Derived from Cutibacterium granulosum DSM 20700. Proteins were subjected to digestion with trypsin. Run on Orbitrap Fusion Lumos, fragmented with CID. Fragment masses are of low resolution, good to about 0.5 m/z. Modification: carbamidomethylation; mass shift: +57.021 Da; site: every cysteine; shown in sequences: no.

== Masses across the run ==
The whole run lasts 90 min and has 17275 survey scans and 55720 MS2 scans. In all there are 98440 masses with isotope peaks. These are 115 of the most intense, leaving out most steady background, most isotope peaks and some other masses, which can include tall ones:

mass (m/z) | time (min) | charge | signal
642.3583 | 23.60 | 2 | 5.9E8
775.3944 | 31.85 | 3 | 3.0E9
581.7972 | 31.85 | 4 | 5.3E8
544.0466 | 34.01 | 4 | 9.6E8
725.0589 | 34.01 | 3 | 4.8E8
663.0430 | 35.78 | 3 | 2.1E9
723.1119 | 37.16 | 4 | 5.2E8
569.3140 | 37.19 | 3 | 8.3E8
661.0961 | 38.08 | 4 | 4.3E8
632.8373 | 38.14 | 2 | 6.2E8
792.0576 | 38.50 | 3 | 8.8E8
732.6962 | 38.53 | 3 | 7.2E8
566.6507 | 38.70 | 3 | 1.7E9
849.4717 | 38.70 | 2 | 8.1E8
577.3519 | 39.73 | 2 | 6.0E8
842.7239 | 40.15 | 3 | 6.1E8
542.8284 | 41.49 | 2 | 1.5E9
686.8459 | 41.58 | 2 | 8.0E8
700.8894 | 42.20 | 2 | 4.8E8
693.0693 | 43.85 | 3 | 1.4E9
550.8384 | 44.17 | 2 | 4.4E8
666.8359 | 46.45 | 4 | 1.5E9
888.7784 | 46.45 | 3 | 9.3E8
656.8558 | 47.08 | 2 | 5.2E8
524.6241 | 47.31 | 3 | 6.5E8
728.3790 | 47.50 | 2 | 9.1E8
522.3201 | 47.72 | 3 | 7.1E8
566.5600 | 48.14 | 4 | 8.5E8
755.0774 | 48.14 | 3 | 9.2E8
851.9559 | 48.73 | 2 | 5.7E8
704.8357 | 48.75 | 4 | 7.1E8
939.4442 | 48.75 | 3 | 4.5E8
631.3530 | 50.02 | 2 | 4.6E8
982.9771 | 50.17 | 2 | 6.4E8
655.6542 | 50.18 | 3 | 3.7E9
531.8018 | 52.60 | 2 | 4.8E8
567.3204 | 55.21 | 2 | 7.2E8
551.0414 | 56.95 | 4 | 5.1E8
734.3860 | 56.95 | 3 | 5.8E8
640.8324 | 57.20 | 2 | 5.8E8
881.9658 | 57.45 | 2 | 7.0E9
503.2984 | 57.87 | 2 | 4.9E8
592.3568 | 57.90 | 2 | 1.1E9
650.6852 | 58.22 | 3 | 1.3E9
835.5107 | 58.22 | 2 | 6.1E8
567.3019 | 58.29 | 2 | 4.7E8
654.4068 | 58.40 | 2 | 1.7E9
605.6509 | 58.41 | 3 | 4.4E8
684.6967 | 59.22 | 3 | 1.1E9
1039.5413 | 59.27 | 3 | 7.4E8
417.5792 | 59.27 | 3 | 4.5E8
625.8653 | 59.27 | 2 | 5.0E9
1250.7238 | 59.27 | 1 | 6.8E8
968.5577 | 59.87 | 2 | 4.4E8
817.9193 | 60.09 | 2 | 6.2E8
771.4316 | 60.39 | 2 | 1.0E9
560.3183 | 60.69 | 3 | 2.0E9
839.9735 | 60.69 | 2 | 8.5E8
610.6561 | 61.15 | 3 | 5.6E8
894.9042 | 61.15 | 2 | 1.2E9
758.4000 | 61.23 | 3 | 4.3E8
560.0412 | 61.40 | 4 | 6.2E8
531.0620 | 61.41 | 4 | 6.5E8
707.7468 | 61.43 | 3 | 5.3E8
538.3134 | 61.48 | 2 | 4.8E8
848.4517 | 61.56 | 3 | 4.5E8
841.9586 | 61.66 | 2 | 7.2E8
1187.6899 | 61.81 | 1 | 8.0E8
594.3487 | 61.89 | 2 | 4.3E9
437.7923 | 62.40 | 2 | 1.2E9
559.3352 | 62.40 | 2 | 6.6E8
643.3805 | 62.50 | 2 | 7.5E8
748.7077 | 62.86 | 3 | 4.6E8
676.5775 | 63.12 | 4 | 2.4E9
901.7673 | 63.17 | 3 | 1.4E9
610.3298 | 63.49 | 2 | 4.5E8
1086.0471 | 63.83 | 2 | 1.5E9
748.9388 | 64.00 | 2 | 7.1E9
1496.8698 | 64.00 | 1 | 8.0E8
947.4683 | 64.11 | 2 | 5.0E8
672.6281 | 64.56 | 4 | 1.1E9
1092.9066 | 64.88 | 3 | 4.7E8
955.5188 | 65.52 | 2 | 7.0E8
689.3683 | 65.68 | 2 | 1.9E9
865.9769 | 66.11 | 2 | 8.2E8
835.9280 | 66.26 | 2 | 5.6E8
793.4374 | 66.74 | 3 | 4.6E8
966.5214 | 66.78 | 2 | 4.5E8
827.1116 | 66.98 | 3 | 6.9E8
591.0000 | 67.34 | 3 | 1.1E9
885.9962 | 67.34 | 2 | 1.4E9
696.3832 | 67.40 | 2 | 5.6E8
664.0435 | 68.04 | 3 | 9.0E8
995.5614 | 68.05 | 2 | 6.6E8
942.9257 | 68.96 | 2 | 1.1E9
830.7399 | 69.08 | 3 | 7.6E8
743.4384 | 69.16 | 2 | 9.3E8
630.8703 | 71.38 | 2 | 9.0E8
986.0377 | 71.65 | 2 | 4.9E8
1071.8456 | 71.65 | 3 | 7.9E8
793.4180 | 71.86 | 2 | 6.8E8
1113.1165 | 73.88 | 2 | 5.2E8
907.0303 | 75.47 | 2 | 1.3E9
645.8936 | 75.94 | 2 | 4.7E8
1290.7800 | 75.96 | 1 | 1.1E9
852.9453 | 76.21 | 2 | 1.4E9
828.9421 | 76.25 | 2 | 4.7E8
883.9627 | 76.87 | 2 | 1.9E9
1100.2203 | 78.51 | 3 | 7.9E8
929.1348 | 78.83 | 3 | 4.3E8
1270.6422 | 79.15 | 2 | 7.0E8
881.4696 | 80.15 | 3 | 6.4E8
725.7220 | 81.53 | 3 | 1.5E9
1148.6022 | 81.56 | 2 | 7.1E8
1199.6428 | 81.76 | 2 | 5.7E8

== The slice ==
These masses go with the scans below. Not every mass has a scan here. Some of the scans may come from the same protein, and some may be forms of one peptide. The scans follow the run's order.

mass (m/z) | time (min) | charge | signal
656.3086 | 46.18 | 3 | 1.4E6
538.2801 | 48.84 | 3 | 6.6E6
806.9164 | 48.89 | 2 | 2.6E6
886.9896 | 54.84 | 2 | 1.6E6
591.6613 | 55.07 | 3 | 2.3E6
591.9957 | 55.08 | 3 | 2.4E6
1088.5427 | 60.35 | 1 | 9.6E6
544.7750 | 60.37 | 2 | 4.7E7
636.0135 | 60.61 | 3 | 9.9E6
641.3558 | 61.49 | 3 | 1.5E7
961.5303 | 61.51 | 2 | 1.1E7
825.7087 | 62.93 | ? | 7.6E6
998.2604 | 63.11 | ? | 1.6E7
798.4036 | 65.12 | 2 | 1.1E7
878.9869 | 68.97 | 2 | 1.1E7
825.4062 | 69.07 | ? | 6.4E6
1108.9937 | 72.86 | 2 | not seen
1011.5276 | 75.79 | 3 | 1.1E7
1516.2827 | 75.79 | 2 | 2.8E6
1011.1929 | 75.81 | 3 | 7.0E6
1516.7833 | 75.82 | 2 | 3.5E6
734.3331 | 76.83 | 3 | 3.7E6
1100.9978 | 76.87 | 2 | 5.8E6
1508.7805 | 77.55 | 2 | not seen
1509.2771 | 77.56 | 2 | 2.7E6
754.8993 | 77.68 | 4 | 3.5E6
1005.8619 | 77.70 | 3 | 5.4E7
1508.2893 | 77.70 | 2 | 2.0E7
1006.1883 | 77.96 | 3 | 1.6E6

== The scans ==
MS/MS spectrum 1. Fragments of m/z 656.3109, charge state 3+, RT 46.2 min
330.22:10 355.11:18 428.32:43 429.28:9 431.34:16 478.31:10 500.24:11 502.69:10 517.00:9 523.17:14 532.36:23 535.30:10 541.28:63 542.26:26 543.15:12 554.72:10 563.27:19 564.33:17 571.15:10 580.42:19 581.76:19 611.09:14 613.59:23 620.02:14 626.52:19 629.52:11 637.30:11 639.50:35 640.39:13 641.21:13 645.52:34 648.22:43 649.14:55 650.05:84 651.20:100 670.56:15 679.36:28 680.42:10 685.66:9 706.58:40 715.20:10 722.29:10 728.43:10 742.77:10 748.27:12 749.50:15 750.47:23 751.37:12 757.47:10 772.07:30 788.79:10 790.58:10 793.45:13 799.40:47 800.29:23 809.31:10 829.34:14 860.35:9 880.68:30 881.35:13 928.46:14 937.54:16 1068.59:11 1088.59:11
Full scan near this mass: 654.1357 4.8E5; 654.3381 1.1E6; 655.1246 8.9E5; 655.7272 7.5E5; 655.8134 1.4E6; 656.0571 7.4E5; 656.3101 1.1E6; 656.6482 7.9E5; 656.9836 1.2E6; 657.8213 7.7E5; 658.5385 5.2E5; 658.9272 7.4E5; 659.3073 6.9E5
Fragment assignments: no ion series assigned
Top hit: unidentified

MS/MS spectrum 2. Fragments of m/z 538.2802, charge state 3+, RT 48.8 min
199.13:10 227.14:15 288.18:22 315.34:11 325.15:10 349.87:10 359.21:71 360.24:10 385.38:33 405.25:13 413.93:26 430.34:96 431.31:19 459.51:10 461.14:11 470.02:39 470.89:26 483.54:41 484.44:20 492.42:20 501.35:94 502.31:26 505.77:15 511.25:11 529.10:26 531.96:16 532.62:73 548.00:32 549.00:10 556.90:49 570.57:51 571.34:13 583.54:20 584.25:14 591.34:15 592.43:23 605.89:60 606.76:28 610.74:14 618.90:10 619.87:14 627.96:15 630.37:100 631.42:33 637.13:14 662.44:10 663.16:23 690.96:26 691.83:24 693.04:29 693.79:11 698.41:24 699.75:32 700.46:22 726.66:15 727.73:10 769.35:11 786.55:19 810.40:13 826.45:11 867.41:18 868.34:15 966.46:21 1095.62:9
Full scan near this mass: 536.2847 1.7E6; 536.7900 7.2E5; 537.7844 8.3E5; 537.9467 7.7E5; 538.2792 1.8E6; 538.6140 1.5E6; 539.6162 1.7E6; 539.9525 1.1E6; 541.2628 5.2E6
Fragment assignments: 288.18 is y2 | 359.21 is y3 | 430.34 is y4 | 501.35 is y5 | 630.37 is y6 | 786.55 is y8 | 531.96 is y10^2+ | 492.42 is b8^2+ | 556.90 is b9^2+ | 592.43 is b10^2+ | 627.96 is b11^2+ | 810.40 is b6-NH3 | 548.00 is b9-H2O^2+ | 618.90 is b11-H2O^2+ | 532.62 is precursor-H2O^3+ | 360.24 is y3 M+1 | 431.31 is y4 M+1 | 502.31 is y5 M+1 | 631.42 is y6 M+1
Top hit: QWVHEFGVEAAALR (0.99)
Protein: Phosphatase (L860_09415, A0A9X5LTQ3)

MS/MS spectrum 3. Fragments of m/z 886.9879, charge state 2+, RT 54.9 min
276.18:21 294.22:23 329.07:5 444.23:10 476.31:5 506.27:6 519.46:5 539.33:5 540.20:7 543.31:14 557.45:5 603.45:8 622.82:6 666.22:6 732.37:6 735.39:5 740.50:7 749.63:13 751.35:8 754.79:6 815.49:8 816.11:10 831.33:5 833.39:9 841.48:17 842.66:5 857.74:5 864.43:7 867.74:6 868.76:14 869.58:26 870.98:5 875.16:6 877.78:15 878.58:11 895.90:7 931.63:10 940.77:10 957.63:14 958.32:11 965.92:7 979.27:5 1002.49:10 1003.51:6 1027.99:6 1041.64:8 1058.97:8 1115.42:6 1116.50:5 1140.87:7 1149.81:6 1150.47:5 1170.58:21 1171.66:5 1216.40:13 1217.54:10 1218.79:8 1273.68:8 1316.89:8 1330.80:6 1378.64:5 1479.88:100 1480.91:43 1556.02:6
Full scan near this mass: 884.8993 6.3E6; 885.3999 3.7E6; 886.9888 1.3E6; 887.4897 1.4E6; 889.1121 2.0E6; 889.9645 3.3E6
Fragment assignments: 444.23 is y4 | 557.45 is y5 | 841.48 is y8 | 940.77 is y9 | 1041.64 is y10 | 1170.58 is y11 | 1479.88 is y14 | 740.50 is y14^2+ | 294.22 is b3 | 603.45 is b6 | 732.37 is b7 | 833.39 is b8 | 539.33 is y5-H2O | 540.20 is y5-NH3 | 276.18 is b3-H2O | 815.49 is b8-H2O | 877.78 is precursor-H2O^2+ | 842.66 is y8 M+1 | 1171.66 is y11 M+1 | 1480.91 is y14 M+1
Top hit: HGVPVIETVNAVIGPDR (0.90)
Protein: Phosphatase (L860_09415, A0A9X5LTQ3)

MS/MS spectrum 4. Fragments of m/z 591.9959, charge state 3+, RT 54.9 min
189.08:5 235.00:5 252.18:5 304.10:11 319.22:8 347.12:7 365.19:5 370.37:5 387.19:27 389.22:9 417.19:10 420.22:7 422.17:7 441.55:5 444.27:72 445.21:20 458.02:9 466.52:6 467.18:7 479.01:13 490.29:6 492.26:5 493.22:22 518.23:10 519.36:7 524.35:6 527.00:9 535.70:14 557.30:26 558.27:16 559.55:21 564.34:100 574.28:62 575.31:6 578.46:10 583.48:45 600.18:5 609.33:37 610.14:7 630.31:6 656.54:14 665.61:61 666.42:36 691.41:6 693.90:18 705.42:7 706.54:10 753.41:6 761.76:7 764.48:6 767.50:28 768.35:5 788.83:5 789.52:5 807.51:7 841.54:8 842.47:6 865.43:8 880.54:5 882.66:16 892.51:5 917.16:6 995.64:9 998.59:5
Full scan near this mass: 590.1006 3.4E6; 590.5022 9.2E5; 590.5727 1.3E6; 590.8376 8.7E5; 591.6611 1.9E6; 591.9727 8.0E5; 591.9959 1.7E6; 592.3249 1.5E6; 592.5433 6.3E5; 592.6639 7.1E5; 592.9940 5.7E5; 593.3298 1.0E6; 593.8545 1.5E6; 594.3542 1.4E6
Fragment assignments: 387.19 is y3 | 444.27 is y4 | 557.30 is y5 | 841.54 is y8 | 490.29 is b5 | 417.19 is b8^2+ | 559.55 is b11^2+ | 609.33 is b12^2+ | 665.61 is b13^2+ | 693.90 is b14^2+ | 458.02 is b9-H2O^2+ | 656.54 is y6 or b13-H2O^2+ | 445.21 is y4 M+1
Top hit: HGVPVIETVNAVIGPDR at M+1 (0.95)
Protein: Phosphatase (L860_09415, A0A9X5LTQ3)

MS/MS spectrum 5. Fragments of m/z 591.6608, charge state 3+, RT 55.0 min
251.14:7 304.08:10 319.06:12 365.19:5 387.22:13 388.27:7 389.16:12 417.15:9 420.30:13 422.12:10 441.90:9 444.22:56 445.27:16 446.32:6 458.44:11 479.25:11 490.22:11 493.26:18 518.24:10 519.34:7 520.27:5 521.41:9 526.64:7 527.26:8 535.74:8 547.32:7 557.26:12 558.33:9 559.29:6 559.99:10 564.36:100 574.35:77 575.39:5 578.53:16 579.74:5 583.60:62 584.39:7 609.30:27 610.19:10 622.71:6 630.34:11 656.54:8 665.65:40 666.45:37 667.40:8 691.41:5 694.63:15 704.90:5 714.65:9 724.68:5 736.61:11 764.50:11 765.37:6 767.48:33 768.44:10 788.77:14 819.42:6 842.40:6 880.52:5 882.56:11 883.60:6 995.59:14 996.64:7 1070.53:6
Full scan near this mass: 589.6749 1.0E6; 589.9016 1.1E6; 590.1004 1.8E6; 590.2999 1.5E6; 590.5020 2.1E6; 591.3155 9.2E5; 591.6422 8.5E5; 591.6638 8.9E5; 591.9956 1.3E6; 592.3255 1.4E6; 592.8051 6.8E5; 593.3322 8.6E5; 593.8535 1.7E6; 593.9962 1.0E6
Fragment assignments: 387.22 is y3 | 444.22 is y4 | 557.26 is y5 | 521.41 is y10^2+ | 490.22 is b5 | 417.15 is b8^2+ | 609.30 is b12^2+ | 665.65 is b13^2+ | 445.27 is y4 M+1
Top hit: HGVPVIETVNAVIGPDR (0.98)
Protein: Phosphatase (L860_09415, A0A9X5LTQ3)

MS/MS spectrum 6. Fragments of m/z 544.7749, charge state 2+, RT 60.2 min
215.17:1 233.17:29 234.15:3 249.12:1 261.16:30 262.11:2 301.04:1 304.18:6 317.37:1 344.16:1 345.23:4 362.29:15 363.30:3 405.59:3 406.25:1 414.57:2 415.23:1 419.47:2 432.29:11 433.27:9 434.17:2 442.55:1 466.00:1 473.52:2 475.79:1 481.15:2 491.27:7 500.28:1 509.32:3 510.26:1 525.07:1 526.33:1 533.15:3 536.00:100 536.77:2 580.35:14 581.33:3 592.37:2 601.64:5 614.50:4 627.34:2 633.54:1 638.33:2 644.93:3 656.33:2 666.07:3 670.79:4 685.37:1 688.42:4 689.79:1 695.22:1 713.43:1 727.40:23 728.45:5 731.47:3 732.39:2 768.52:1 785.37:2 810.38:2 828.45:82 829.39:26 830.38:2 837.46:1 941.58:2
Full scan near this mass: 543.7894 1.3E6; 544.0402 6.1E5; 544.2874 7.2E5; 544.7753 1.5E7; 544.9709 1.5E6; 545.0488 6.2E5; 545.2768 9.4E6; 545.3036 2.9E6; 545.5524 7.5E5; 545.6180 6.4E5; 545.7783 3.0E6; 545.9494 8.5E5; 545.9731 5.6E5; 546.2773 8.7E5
Fragment assignments: 304.18 is y2 | 433.27 is y3 | 580.35 is y4 | 727.40 is y5 | 828.45 is y6 | 941.58 is y7 | 261.16 is b2 | 362.29 is b3 | 509.32 is b4 | 656.33 is b5 | 785.37 is b6 | 345.23 is b3-NH3 | 491.27 is b4-H2O | 638.33 is b5-H2O | 233.17 is a2 | 536.00 is precursor-H2O^2+ | 363.30 is b3 M+1 | 434.17 is y3 M+1 | 510.26 is b4 M+1 | 581.33 is y4 M+1 | 728.45 is y5 M+1 | 829.39 is y6 M+1
Top hit: FLTFFEER (0.99)
Protein: Alanine--tRNA ligase (alaS, A0A9X5LU49)

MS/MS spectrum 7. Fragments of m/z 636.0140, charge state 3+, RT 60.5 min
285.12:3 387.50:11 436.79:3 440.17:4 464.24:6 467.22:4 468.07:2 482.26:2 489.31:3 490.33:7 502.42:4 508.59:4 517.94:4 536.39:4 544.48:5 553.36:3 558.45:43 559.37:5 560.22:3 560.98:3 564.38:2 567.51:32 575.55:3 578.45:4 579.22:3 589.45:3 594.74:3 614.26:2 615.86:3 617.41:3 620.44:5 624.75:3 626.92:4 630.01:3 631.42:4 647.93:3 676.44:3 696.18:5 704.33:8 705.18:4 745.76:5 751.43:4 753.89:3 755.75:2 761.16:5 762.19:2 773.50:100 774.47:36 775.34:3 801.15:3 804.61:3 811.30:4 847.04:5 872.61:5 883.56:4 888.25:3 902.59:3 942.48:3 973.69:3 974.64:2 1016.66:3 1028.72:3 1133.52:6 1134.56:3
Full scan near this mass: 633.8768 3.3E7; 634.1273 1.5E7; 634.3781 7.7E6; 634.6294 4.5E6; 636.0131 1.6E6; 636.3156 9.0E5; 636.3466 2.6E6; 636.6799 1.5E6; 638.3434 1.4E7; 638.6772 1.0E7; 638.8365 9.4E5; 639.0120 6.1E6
Fragment assignments: 490.33 is y4 | 589.45 is y5 | 676.44 is y6 | 773.50 is y7 | 387.50 is y7^2+ | 872.61 is y8 | 973.69 is y9 | 1133.52 is b10 | 567.51 is b10^2+ | 558.45 is b10-H2O^2+ | 774.47 is y7 M+1 | 1134.56 is b10 M+1
Top hit: RCGLFEGLTVPSVTITR (0.90)
Protein: Phosphatase (L860_09415, A0A9X5LTQ3)

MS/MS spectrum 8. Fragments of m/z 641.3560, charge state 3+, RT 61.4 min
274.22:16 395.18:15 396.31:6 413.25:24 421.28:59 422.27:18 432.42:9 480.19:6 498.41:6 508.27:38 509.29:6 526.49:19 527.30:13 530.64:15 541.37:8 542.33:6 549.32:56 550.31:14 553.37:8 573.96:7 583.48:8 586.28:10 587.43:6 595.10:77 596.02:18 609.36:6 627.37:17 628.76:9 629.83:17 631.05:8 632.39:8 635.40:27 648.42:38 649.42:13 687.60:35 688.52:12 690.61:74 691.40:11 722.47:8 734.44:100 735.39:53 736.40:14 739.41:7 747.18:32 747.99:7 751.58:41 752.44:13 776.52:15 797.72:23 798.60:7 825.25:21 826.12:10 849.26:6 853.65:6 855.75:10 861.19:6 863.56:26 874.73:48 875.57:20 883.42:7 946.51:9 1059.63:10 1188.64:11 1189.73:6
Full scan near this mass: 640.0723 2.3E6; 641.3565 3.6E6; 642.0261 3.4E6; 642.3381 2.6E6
Fragment assignments: 274.22 is y2 | 421.28 is y3 | 549.32 is y4 | 648.42 is y5 | 776.52 is y6 | 863.56 is y7 | 432.42 is y7^2+ | 1188.64 is y10 | 595.10 is y10^2+ | 635.40 is b6 | 734.44 is b7 | 946.51 is b9 | 1059.63 is b10 | 530.64 is b10^2+ | 573.96 is b11^2+ | 687.60 is b13^2+ | 751.58 is b14^2+ | 825.25 is b15^2+ | 874.73 is b16^2+ | 422.27 is y3 M+1 | 550.31 is y4 M+1 | 649.42 is y5 M+1 | 735.39 is b7 M+1 | 1189.73 is y10 M+1
Top hit: IHADVVVPDLSQVQFVR (0.99)
Protein: Phosphatase (L860_09415, A0A9X5LTQ3)

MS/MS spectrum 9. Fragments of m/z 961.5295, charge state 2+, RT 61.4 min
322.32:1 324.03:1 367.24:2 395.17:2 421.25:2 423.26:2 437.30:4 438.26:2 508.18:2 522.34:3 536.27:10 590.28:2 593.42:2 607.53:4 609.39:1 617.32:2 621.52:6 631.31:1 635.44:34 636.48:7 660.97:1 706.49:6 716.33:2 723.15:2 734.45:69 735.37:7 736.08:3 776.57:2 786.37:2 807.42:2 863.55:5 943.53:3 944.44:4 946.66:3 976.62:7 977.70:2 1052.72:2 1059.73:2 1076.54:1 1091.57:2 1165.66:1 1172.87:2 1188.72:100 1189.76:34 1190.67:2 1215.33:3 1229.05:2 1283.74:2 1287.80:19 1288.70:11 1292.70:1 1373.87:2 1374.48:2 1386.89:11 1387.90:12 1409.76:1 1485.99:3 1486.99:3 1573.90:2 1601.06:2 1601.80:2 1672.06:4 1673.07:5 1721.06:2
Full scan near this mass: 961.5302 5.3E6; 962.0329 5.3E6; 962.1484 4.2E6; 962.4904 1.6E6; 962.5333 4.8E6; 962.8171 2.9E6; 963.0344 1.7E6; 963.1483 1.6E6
Same neutral mass as scan 8, in a different charge state and at about the same time. Shared peaks include that scan's b6, b7, b9, b10, y3, y6, y7 and y10.
Fragment assignments: 421.25 is y3 | 776.57 is y6 | 863.55 is y7 | 976.62 is y8 | 1188.72 is y10 | 1287.80 is y11 | 1386.89 is y12 | 1485.99 is y13 | 1672.06 is y15 | 437.30 is b4 | 536.27 is b5 | 635.44 is b6 | 734.45 is b7 | 946.66 is b9 | 1059.73 is b10 | 1373.87 is b13 | 607.53 is a6 | 706.49 is a7 | 636.48 is b6 M+1 | 735.37 is b7 M+1 | 977.70 is y8 M+1 | 1189.76 is y10 M+1 | 1288.70 is y11 M+1 | 1387.90 is y12 M+1
Top hit: IHADVVVPDLSQVQFVR (0.99)
Protein: Phosphatase (L860_09415, A0A9X5LTQ3)

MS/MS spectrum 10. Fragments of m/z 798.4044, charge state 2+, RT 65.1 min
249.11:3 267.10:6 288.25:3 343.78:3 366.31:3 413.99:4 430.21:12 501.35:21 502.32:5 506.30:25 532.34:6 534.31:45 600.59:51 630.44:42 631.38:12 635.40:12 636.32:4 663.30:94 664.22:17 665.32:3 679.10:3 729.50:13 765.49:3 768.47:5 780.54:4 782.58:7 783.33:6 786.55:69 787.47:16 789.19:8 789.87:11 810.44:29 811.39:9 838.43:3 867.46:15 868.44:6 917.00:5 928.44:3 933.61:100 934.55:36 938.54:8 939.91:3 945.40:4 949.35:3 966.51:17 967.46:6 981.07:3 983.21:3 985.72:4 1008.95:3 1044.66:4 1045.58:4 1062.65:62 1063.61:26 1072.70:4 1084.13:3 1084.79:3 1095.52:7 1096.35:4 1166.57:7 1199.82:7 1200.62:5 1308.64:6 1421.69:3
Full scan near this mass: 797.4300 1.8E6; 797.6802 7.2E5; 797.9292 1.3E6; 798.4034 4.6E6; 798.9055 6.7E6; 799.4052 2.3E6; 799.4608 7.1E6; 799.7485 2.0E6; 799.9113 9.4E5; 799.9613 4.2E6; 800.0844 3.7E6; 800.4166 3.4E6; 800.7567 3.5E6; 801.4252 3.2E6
Against scan 2, the neutral mass is about 17.02 Da lighter. Shared peaks include that scan's y2, y4, y5, y6 and y8.
Fragment assignments: 288.25 is y2 | 430.21 is y4 | 501.35 is y5 | 630.44 is y6 | 729.50 is y7 | 786.55 is y8 | 933.61 is y9 | 1062.65 is y10 | 1199.82 is y11 | 600.59 is y11^2+ | 534.31 is b4 | 663.30 is b5 | 810.44 is b6 | 867.46 is b7 | 966.51 is b8 | 1095.52 is b9 | 1166.57 is b10 | 1308.64 is b12 | 1421.69 is b13 | 768.47 is y8-H2O | 1044.66 is y10-H2O | 506.30 is a4 | 635.40 is a5 | 782.58 is a6 | 938.54 is a8 | 789.19 is precursor-H2O^2+ | 502.32 is y5 M+1 | 631.38 is y6 M+1 | 664.22 is b5 M+1 | 787.47 is y8 M+1 | 811.39 is b6 M+1 | 868.44 is b7 M+1 | 934.55 is y9 M+1 | 967.46 is b8 M+1 | 1063.61 is y10 M+1 | 1096.35 is b9 M+1
Top hit: [Gln->pyro-Glu]-QWVHEFGVEAAALR (0.99)
Protein: Phosphatase (L860_09415, A0A9X5LTQ3)

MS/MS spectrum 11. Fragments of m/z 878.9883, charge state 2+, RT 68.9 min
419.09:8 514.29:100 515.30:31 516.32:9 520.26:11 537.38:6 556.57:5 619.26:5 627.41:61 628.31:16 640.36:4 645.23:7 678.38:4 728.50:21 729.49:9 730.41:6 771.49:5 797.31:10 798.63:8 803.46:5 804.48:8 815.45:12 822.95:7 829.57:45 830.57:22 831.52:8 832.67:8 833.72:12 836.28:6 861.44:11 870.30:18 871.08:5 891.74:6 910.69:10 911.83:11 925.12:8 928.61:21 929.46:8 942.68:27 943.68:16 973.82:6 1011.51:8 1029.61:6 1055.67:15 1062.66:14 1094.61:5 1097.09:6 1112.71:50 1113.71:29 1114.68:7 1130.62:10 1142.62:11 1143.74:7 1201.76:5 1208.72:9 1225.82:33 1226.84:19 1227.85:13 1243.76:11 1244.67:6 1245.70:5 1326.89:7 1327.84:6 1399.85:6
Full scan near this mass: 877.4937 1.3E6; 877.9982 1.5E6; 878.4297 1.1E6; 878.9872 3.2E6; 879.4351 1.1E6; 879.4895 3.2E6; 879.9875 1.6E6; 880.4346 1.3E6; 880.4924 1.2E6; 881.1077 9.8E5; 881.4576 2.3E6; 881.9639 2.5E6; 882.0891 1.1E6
Fragment assignments: 627.41 is y5 | 728.50 is y6 | 829.57 is y7 | 942.68 is y8 | 1055.67 is y9 | 1112.71 is y10 | 1225.82 is y11 | 1326.89 is y12 | 645.23 is b7 | 815.45 is b9 | 928.61 is b10 | 1029.61 is b11 | 1130.62 is b12 | 1243.76 is b13 | 1208.72 is y11-NH3 | 1011.51 is b11-H2O | 514.29 is y4 or b6-H2O | 870.30 is precursor-H2O^2+ | 628.31 is y5 M+1 | 729.49 is y6 M+1 | 830.57 is y7 M+1 | 929.46 is b10 M+1 | 943.68 is y8 M+1 | 1113.71 is y10 M+1 | 1226.84 is y11 M+1 | 1244.67 is b13 M+1 | 1327.84 is y12 M+1
Top hit: AAGCATLGLLTTLPIER (0.99)
Protein: Phosphatase (L860_09415, A0A9X5LTQ3)

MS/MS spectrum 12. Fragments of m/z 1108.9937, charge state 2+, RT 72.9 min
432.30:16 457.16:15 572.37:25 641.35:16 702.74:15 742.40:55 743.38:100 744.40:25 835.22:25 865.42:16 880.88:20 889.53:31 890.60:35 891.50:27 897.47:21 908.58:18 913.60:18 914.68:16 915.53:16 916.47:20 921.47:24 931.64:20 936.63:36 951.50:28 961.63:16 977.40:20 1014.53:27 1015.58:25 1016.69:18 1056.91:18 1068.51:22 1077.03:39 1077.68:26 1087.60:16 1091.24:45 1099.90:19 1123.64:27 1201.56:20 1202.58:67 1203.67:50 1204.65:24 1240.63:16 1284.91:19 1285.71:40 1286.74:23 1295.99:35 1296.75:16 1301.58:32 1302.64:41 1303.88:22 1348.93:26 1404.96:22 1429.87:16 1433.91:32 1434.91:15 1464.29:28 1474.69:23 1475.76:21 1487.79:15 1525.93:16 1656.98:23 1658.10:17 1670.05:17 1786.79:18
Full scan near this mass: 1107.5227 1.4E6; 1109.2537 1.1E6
Fragment assignments: 457.16 is y3 | 572.37 is y4 | 921.47 is y7 | 1068.51 is y8 | 865.42 is b7 | 880.88 is b15^2+ | 961.63 is y15^2+ or b8-NH3 | 1099.90 is precursor-H2O^2+
Top hit: HGTFFQM[Oxidation]LGNFSFDDYFK (0.90)
Protein: Alanine--tRNA ligase (alaS, A0A9X5LU49)

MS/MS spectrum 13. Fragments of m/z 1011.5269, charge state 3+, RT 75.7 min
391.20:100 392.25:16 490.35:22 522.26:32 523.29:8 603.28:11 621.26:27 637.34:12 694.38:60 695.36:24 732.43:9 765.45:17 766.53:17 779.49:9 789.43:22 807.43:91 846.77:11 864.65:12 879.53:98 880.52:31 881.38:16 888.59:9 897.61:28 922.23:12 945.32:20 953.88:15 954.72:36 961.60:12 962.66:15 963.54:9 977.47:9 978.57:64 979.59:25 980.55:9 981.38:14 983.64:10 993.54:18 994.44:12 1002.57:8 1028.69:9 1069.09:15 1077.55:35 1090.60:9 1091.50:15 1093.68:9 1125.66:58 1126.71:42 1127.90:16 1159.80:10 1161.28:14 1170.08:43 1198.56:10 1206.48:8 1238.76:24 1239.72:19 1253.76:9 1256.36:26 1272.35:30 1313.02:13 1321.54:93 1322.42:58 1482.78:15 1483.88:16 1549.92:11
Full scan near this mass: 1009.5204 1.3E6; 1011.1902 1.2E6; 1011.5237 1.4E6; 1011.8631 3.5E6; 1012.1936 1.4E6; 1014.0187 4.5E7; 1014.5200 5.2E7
Fragment assignments: 391.20 is y3 | 490.35 is y4 | 637.34 is y5 | 694.38 is y6 | 765.45 is y7 | 879.53 is y8 | 978.57 is y9 | 1125.66 is y10 | 1238.76 is y11 | 1549.92 is y14 | 1028.69 is y18^2+ | 1256.36 is y23^2+ | 522.26 is b5 | 977.47 is b10 | 1090.60 is b11 | 1253.76 is b12 | 1483.88 is b14 | 954.72 is b18^2+ | 1077.55 is b20^2+ | 1170.08 is b22^2+ | 1272.35 is b24^2+ | 1321.54 is b25^2+ | 1161.28 is b22-H2O^2+ | 1313.02 is y24^2+ or b25-H2O^2+ | 392.25 is y3 M+1 | 523.29 is b5 M+1 | 695.36 is y6 M+1 | 880.52 is y8 M+1 | 979.59 is y9 M+1 | 1126.71 is y10 M+1 | 1239.72 is y11 M+1
Top hit: GHDVIPSASLLYN[Deamidated]DPTLLFVNAGM[Oxidation]VPFK (0.65); GHDVIPSASLLYNDPTLLFVNAGM[Oxidation]VPFK at M+1 (0.20); none of these (0.15)
Either deamidation, or the instrument picked a heavier isotope.
Protein: Alanine--tRNA ligase (alaS, A0A9X5LU49)

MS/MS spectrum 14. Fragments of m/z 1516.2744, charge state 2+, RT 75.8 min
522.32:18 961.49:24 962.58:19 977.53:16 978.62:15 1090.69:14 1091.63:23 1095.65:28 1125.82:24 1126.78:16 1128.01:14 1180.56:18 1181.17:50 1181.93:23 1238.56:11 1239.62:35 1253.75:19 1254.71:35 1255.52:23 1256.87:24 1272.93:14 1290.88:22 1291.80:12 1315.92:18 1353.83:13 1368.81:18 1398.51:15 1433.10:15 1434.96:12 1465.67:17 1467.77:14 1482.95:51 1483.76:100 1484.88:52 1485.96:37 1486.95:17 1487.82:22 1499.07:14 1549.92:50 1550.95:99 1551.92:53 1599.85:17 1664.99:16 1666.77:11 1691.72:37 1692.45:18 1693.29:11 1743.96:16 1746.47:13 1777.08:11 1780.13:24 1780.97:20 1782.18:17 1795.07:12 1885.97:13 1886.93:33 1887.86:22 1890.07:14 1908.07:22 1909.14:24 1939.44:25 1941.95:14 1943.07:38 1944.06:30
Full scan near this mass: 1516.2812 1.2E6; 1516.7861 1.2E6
Fragment assignments: 1125.82 is y10 | 1549.92 is y14 | 1664.99 is y15 | 1941.95 is y17 | 522.32 is b5 | 977.53 is b10 | 1090.69 is b11 | 1253.75 is b12 | 1482.95 is b14 | 1434.96 is y13-H2O | 1777.08 is b17-NH3 | 1890.07 is b18-NH3 | 1126.78 is y10 M+1
Top hit: GHDVIPSASLLYNDPTLLFVNAGM[Oxidation]VPFK (0.90)
Protein: Alanine--tRNA ligase (alaS, A0A9X5LU49)

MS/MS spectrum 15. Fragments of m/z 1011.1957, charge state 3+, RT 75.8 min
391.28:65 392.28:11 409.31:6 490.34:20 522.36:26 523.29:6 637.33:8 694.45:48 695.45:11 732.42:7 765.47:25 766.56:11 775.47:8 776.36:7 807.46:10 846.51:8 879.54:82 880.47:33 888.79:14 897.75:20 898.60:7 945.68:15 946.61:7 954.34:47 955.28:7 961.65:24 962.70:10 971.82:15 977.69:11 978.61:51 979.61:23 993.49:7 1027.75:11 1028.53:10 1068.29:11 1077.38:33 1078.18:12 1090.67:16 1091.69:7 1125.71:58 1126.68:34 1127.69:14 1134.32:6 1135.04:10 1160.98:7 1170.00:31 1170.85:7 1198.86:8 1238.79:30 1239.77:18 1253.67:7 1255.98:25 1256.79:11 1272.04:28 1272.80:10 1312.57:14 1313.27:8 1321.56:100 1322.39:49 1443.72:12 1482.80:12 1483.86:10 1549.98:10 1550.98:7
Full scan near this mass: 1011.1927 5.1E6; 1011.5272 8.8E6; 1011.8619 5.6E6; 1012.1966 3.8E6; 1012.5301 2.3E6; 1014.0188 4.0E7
The same neutral mass as scan 14, at another charge and at about the same time. Shared peaks include that scan's b5, b10, b11, b12, b14, y10 and y14.
Fragment assignments: 391.28 is y3 | 490.34 is y4 | 637.33 is y5 | 694.45 is y6 | 765.47 is y7 | 879.54 is y8 | 978.61 is y9 | 1125.71 is y10 | 1238.79 is y11 | 1549.98 is y14 | 775.47 is y14^2+ | 971.82 is y17^2+ | 1255.98 is y23^2+ | 409.31 is b4 | 522.36 is b5 | 977.69 is b10 | 1090.67 is b11 | 1253.67 is b12 | 1482.80 is b14 | 897.75 is b17^2+ | 954.34 is b18^2+ | 1027.75 is b19^2+ | 1077.38 is b20^2+ | 1134.32 is b21^2+ | 1170.00 is b22^2+ | 1272.04 is b24^2+ | 1321.56 is b25^2+ | 1443.72 is b27^2+ | 961.65 is y9-NH3 | 846.51 is b9-H2O | 1068.29 is b20-H2O^2+ | 1312.57 is y24^2+ or b25-H2O^2+ | 392.28 is y3 M+1 | 523.29 is b5 M+1 | 695.45 is y6 M+1 | 766.56 is y7 M+1 | 880.47 is y8 M+1 | 962.70 is y9-NH3 M+1 | 979.61 is y9 M+1 | 1091.69 is b11 M+1 | 1126.68 is y10 M+1 | 1239.77 is y11 M+1 | 1483.86 is b14 M+1 | 1550.98 is y14 M+1
Top hit: GHDVIPSASLLYNDPTLLFVNAGM[Oxidation]VPFK (0.99)
Protein: Alanine--tRNA ligase (alaS, A0A9X5LU49)

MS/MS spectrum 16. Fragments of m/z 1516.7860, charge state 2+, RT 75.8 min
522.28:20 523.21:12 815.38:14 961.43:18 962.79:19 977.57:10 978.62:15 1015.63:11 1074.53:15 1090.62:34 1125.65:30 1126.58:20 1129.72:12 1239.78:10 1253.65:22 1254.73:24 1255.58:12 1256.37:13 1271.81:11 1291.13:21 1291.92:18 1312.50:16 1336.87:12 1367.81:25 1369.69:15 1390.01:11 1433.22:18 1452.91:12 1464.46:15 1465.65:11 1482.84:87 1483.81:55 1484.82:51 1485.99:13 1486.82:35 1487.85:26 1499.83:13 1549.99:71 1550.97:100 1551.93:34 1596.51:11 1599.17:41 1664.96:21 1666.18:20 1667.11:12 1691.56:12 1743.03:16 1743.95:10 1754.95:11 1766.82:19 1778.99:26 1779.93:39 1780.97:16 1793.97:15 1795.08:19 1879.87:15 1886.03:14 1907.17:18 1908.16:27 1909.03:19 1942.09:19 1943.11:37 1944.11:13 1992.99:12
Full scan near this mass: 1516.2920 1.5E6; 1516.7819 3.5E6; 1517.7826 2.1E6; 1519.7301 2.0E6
Fragment assignments: 978.62 is y9 | 1125.65 is y10 | 1452.91 is y13 | 1549.99 is y14 | 1664.96 is y15 | 1778.99 is y16 | 1942.09 is y17 | 522.28 is b5 | 977.57 is b10 | 1090.62 is b11 | 1253.65 is b12 | 1367.81 is b13 | 1482.84 is b14 | 1793.97 is b17 | 1907.17 is b18 | 1271.81 is b24^2+ | 1126.58 is y10 M+1 | 1483.81 is b14 M+1 | 1795.08 is b17 M+1
Top hit: GHDVIPSASLLYNDPTLLFVNAGM[Oxidation]VPFK at M+1 (0.98)
Protein: Alanine--tRNA ligase (alaS, A0A9X5LU49)

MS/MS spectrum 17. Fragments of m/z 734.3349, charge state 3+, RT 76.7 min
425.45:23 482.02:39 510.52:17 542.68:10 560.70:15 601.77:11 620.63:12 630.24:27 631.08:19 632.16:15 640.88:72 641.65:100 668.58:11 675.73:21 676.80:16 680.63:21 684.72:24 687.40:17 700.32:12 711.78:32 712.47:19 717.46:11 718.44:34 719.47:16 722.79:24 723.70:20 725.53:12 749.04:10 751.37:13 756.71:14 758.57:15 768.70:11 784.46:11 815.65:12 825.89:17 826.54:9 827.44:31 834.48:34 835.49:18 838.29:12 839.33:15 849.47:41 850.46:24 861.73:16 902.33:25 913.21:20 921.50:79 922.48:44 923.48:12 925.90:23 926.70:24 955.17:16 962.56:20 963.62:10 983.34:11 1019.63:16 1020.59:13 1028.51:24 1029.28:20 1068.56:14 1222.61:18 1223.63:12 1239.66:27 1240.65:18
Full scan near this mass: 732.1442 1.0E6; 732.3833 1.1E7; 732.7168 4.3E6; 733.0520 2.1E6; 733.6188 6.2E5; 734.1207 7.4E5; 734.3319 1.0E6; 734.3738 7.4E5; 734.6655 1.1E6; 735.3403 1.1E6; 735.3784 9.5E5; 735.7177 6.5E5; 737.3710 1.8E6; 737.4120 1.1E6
Compared with scan 12, the neutral mass is about 15.99 Da lighter. Recurring here: scan 12's y7 and y8. Moved by the same mass: that scan's b7 to 849.47.
Fragment assignments: 687.40 is y5 | 834.48 is y6 | 921.50 is y7 | 1068.56 is y8 | 1239.66 is y10 | 620.63 is y10^2+ | 718.44 is b6 | 849.47 is b7 | 425.45 is b7^2+ | 962.56 is b8 | 482.02 is b8^2+ | 510.52 is b9^2+ | 640.88 is b11^2+ | 815.65 is b14^2+ | 1222.61 is y10-NH3 | 749.04 is b13-H2O^2+ | 719.47 is b6 M+1 | 835.49 is y6 M+1 | 850.46 is b7 M+1 | 922.48 is y7 M+1 | 963.62 is b8 M+1 | 1223.63 is y10-NH3 M+1 | 1240.65 is y10 M+1
Top hit: HGTFFQMLGNFSFDDYFK (0.99)
Protein: Alanine--tRNA ligase (alaS, A0A9X5LU49)

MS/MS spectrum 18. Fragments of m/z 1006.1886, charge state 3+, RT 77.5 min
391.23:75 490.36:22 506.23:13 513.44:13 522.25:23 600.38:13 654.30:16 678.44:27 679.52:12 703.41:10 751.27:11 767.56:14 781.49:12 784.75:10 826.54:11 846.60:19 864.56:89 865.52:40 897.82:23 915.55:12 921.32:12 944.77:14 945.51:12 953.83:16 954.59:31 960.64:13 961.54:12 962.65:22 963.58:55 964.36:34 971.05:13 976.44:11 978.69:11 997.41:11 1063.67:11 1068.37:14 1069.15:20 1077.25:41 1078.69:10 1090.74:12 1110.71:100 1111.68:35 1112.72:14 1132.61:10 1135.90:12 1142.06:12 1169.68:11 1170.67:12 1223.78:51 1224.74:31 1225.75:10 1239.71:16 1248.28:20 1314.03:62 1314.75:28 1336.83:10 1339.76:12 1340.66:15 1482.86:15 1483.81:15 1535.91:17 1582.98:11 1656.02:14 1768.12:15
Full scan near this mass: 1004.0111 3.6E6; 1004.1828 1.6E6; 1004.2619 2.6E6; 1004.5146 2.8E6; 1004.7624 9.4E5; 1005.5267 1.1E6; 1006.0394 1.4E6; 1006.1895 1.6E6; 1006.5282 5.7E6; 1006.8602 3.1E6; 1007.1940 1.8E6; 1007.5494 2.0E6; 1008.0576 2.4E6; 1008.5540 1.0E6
Relative to scan 14, this peptide measures about 14.99 Da lighter. Recurring here: scan 14's b5, b11 and b14. Shifted by that mass: that scan's y10 to 1110.71.
Fragment assignments: 391.23 is y3 | 490.36 is y4 | 678.44 is y6 | 963.58 is y9 | 1110.71 is y10 | 1223.78 is y11 | 1336.83 is y12 | 1248.28 is y23^2+ | 522.25 is b5 | 1090.74 is b11 | 1482.86 is b14 | 897.82 is b17^2+ | 1314.03 is b25^2+ | 781.49 is b15-H2O^2+ | 1339.76 is a13 | 846.60 is b9-H2O or y8-H2O | 864.56 is y8 or b9 | 1068.37 is b20-H2O^2+ or y19-H2O^2+ | 1077.25 is y19^2+ or b20^2+ | 679.52 is y6 M+1 | 1111.68 is y10 M+1 | 1224.74 is y11 M+1 | 1483.81 is b14 M+1
Top hit: GHDVIPSASLLYNDPTLLFVN[Deamidated]AGMVPFK (0.80); none of these (0.20)
Protein: Alanine--tRNA ligase (alaS, A0A9X5LU49), if the peptide is right

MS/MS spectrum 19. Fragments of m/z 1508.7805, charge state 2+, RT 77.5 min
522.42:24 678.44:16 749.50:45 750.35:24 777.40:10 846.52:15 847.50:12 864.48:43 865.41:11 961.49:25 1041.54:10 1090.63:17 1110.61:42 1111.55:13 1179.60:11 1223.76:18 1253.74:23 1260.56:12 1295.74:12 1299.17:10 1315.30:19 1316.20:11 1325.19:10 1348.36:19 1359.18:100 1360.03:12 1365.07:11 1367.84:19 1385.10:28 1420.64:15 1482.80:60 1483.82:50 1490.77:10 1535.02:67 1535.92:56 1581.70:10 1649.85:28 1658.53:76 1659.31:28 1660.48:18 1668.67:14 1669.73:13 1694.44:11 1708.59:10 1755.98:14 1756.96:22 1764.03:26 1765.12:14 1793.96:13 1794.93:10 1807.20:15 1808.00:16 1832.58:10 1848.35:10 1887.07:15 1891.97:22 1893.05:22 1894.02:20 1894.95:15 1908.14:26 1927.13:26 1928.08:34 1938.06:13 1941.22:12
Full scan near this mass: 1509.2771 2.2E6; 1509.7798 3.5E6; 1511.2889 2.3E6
Against scan 14, this peptide measures about 14.99 Da lighter. Shared peaks include scan 14's b5, b11, b12 and b14. Shifted by that mass: scan 14's y10 to 1110.61, y14 to 1535.02, y15 to 1649.85, y17 to 1927.13.
Fragment assignments: 678.44 is y6 | 749.50 is y7 | 1110.61 is y10 | 1223.76 is y11 | 1535.02 is y14 | 1649.85 is y15 | 1764.03 is y16 | 1927.13 is y17 | 522.42 is b5 | 777.40 is b8 | 1090.63 is b11 | 1253.74 is b12 | 1367.84 is b13 | 1482.80 is b14 | 1793.96 is b17 | 846.52 is b9-H2O or y8-H2O | 864.48 is y8 or b9 | 750.35 is y7 M+1 | 1111.55 is y10 M+1 | 1483.82 is b14 M+1 | 1535.92 is y14 M+1 | 1765.12 is y16 M+1 | 1794.93 is b17 M+1 | 1928.08 is y17 M+1
Top hit: GHDVIPSASLLYNDPTLLFVN[Deamidated]AGMVPFK (0.85); none of these (0.15)
Protein: Alanine--tRNA ligase (alaS, A0A9X5LU49)

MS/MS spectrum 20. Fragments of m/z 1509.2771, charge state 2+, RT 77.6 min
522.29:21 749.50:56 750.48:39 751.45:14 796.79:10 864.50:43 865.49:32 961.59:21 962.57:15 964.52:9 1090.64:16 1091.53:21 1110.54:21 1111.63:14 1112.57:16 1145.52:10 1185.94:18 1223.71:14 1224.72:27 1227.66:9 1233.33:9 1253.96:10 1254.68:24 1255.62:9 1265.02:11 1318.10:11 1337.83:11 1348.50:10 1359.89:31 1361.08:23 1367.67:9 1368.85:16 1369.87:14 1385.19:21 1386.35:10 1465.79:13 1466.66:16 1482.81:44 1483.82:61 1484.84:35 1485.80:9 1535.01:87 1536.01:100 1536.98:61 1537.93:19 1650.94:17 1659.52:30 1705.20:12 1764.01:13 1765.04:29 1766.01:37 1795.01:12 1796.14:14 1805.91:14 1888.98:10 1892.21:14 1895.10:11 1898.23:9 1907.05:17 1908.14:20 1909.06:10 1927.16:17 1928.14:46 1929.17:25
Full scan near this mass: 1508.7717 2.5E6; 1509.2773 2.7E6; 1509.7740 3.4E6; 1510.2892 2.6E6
Fragment assignments: no ion series assigned
Top hit: no confident match

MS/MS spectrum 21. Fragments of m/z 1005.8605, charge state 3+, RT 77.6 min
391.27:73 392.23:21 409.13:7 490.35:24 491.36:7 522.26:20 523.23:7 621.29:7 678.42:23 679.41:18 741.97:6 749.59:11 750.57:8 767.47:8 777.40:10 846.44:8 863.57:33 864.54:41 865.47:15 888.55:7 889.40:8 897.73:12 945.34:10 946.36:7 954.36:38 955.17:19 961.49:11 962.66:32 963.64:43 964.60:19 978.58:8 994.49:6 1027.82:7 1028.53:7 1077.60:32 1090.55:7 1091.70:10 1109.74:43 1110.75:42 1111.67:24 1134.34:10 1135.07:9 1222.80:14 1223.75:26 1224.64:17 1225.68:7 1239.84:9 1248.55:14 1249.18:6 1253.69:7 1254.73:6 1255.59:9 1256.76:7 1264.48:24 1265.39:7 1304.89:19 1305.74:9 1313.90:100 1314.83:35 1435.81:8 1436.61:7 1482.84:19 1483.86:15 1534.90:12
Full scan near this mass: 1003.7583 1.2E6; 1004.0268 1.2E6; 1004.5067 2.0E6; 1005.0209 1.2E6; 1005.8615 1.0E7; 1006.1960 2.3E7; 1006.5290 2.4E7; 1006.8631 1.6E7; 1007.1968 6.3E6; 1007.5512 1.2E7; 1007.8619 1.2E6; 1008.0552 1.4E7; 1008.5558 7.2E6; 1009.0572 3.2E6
Relative to scan 19, this peptide measures about 0.99 Da lighter. Recurring here: that scan's b5, b8, b11, b12, b14, y6 and y7.
Fragment assignments: 391.27 is y3 | 490.35 is y4 | 621.29 is y5 | 678.42 is y6 | 749.59 is y7 | 863.57 is y8 | 962.66 is y9 | 1109.74 is y10 | 1222.80 is y11 | 767.47 is y14^2+ | 963.64 is y17^2+ | 409.13 is b4 | 522.26 is b5 | 777.40 is b8 | 864.54 is b9 | 1090.55 is b11 | 1253.69 is b12 | 1482.84 is b14 | 741.97 is b14^2+ | 897.73 is b17^2+ | 954.36 is b18^2+ | 1027.82 is b19^2+ | 1134.34 is b21^2+ | 1091.70 is y10-H2O | 888.55 is b17-H2O^2+ | 945.34 is b18-H2O^2+ | 392.23 is y3 M+1 | 491.36 is y4 M+1 | 523.23 is b5 M+1 | 865.47 is b9 M+1 | 1254.73 is b12 M+1 | 1483.86 is b14 M+1
Top hit: GHDVIPSASLLYNDPTLLFVNAGMVPFK (0.99)
Protein: Alanine--tRNA ligase (alaS, A0A9X5LU49)

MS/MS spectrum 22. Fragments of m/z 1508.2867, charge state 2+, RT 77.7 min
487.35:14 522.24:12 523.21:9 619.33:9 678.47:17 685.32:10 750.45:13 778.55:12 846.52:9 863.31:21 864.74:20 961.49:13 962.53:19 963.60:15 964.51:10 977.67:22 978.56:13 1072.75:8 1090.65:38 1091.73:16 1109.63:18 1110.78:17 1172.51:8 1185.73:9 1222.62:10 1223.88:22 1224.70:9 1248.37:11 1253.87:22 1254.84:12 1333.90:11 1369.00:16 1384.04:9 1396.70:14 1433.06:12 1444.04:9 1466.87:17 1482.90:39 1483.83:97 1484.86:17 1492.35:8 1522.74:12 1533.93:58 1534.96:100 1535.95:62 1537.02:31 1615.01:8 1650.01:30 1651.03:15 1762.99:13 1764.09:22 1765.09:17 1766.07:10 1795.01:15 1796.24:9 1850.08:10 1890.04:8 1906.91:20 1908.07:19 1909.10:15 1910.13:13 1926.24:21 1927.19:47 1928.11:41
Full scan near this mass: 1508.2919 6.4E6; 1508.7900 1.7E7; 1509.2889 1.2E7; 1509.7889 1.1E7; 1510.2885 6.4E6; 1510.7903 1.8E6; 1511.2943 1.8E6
Same neutral mass as scan 21, in a different charge state and at about the same time. Shared peaks include that scan's b11, b12, b14, y6, y8, y9, y10 and y11.
Fragment assignments: 678.47 is y6 | 863.31 is y8 | 962.53 is y9 | 1109.63 is y10 | 1222.62 is y11 | 1533.93 is y14 | 1762.99 is y16 | 1926.24 is y17 | 522.24 is b5 | 619.33 is b6 | 864.74 is b9 | 977.67 is b10 | 1090.65 is b11 | 1253.87 is b12 | 1482.90 is b14 | 1906.91 is b18 | 1072.75 is b11-H2O | 1890.04 is b18-NH3 | 846.52 is b9-H2O or y8-NH3 | 963.60 is y9 M+1 | 978.56 is b10 M+1 | 1091.73 is b11 M+1 | 1254.84 is b12 M+1 | 1908.07 is b18 M+1
Top hit: GHDVIPSASLLYNDPTLLFVNAGMVPFK (0.90)
Protein: Alanine--tRNA ligase (alaS, A0A9X5LU49)

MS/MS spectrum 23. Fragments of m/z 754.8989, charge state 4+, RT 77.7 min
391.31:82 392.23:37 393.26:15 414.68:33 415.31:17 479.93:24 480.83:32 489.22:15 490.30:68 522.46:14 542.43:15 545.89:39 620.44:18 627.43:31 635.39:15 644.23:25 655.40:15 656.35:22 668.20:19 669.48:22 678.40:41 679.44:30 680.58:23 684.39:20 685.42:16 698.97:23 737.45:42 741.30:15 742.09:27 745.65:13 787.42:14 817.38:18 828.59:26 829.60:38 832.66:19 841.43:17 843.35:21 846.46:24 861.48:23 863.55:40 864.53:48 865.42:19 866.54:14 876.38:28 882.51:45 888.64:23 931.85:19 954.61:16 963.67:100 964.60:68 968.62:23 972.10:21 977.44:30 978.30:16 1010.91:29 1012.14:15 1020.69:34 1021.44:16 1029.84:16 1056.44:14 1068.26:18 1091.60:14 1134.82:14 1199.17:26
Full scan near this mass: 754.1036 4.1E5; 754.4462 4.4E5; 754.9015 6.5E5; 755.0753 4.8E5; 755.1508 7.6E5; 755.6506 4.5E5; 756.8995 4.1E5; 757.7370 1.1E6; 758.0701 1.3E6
Fragment assignments: 391.31 is y3 | 490.30 is y4 | 678.40 is y6 | 863.55 is y8 | 963.67 is y17^2+ | 1199.17 is y22^2+ | 522.46 is b5 | 864.53 is b9 | 977.44 is b10 | 545.89 is b11^2+ | 627.43 is b12^2+ | 684.39 is b13^2+ | 742.09 is b14^2+ | 1091.60 is y10-H2O | 846.46 is b9-H2O or y8-NH3 | 865.42 is b9 M+1 | 978.30 is b10 M+1
Top hit: GHDVIPSASLLYNDPTLLFVNAGMVPFK at M+1 (0.55); GHDVIPSASLLYN[Deamidated]DPTLLFVNAGMVPFK (0.25); none of these (0.20)
Protein: Alanine--tRNA ligase (alaS, A0A9X5LU49), if the peptide is right

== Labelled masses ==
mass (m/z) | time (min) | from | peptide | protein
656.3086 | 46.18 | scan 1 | not assigned | -
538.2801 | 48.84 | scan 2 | QWVHEFGVEAAALR | Phosphatase (A0A9X5LTQ3)
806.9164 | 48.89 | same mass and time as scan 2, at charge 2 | QWVHEFGVEAAALR | Phosphatase (A0A9X5LTQ3)
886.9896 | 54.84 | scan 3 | HGVPVIETVNAVIGPDR | Phosphatase (A0A9X5LTQ3)
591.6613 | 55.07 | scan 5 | HGVPVIETVNAVIGPDR | Phosphatase (A0A9X5LTQ3)
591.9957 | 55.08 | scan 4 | HGVPVIETVNAVIGPDR at M+1 | Phosphatase (A0A9X5LTQ3)
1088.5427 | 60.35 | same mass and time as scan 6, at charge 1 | FLTFFEER | alaS
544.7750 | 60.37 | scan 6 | FLTFFEER | alaS
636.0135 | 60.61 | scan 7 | RCGLFEGLTVPSVTITR | Phosphatase (A0A9X5LTQ3)
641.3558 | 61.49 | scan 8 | IHADVVVPDLSQVQFVR | Phosphatase (A0A9X5LTQ3)
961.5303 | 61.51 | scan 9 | IHADVVVPDLSQVQFVR | Phosphatase (A0A9X5LTQ3)
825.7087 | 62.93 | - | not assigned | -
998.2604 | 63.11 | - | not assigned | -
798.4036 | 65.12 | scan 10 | [Gln->pyro-Glu]-QWVHEFGVEAAALR | Phosphatase (A0A9X5LTQ3)
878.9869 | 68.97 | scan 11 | AAGCATLGLLTTLPIER | Phosphatase (A0A9X5LTQ3)
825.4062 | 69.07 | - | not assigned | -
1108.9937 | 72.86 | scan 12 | HGTFFQM[Oxidation]LGNFSFDDYFK | alaS
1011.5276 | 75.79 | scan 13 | GHDVIPSASLLYN[Deamidated]DPTLLFVNAGM[Oxidation]VPFK (uncertain) | alaS
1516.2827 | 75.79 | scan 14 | GHDVIPSASLLYNDPTLLFVNAGM[Oxidation]VPFK | alaS
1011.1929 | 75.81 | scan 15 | GHDVIPSASLLYNDPTLLFVNAGM[Oxidation]VPFK | alaS
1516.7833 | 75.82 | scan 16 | GHDVIPSASLLYNDPTLLFVNAGM[Oxidation]VPFK at M+1 | alaS
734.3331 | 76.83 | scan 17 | HGTFFQMLGNFSFDDYFK | alaS
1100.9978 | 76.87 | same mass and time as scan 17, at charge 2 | HGTFFQMLGNFSFDDYFK | alaS
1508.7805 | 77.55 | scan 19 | GHDVIPSASLLYNDPTLLFVN[Deamidated]AGMVPFK | alaS
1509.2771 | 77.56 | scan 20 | not assigned | -
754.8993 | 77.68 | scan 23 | GHDVIPSASLLYNDPTLLFVNAGMVPFK at M+1 (uncertain) | alaS, if the peptide is right
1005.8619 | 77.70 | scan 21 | GHDVIPSASLLYNDPTLLFVNAGMVPFK | alaS
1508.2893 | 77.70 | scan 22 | GHDVIPSASLLYNDPTLLFVNAGMVPFK | alaS
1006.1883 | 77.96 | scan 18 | GHDVIPSASLLYNDPTLLFVN[Deamidated]AGMVPFK (uncertain) | alaS, if the peptide is right

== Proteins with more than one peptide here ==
- Scans 2, 3, 4, 5, 7, 8, 9, 10 and 11: 5 peptides of Phosphatase (L860_09415, A0A9X5LTQ3). These scans cover residues 38-68, 119-135 and 177-210 of its 220 residues.
- Scans 6, 12, 13, 14, 15, 16, 17, 19, 21 and 22: 3 peptides of Alanine--tRNA ligase (alaS, A0A9X5LU49). These scans cover residues 10-45 and 80-97 of its 892 residues. Scans 18 and 23 may belong here too.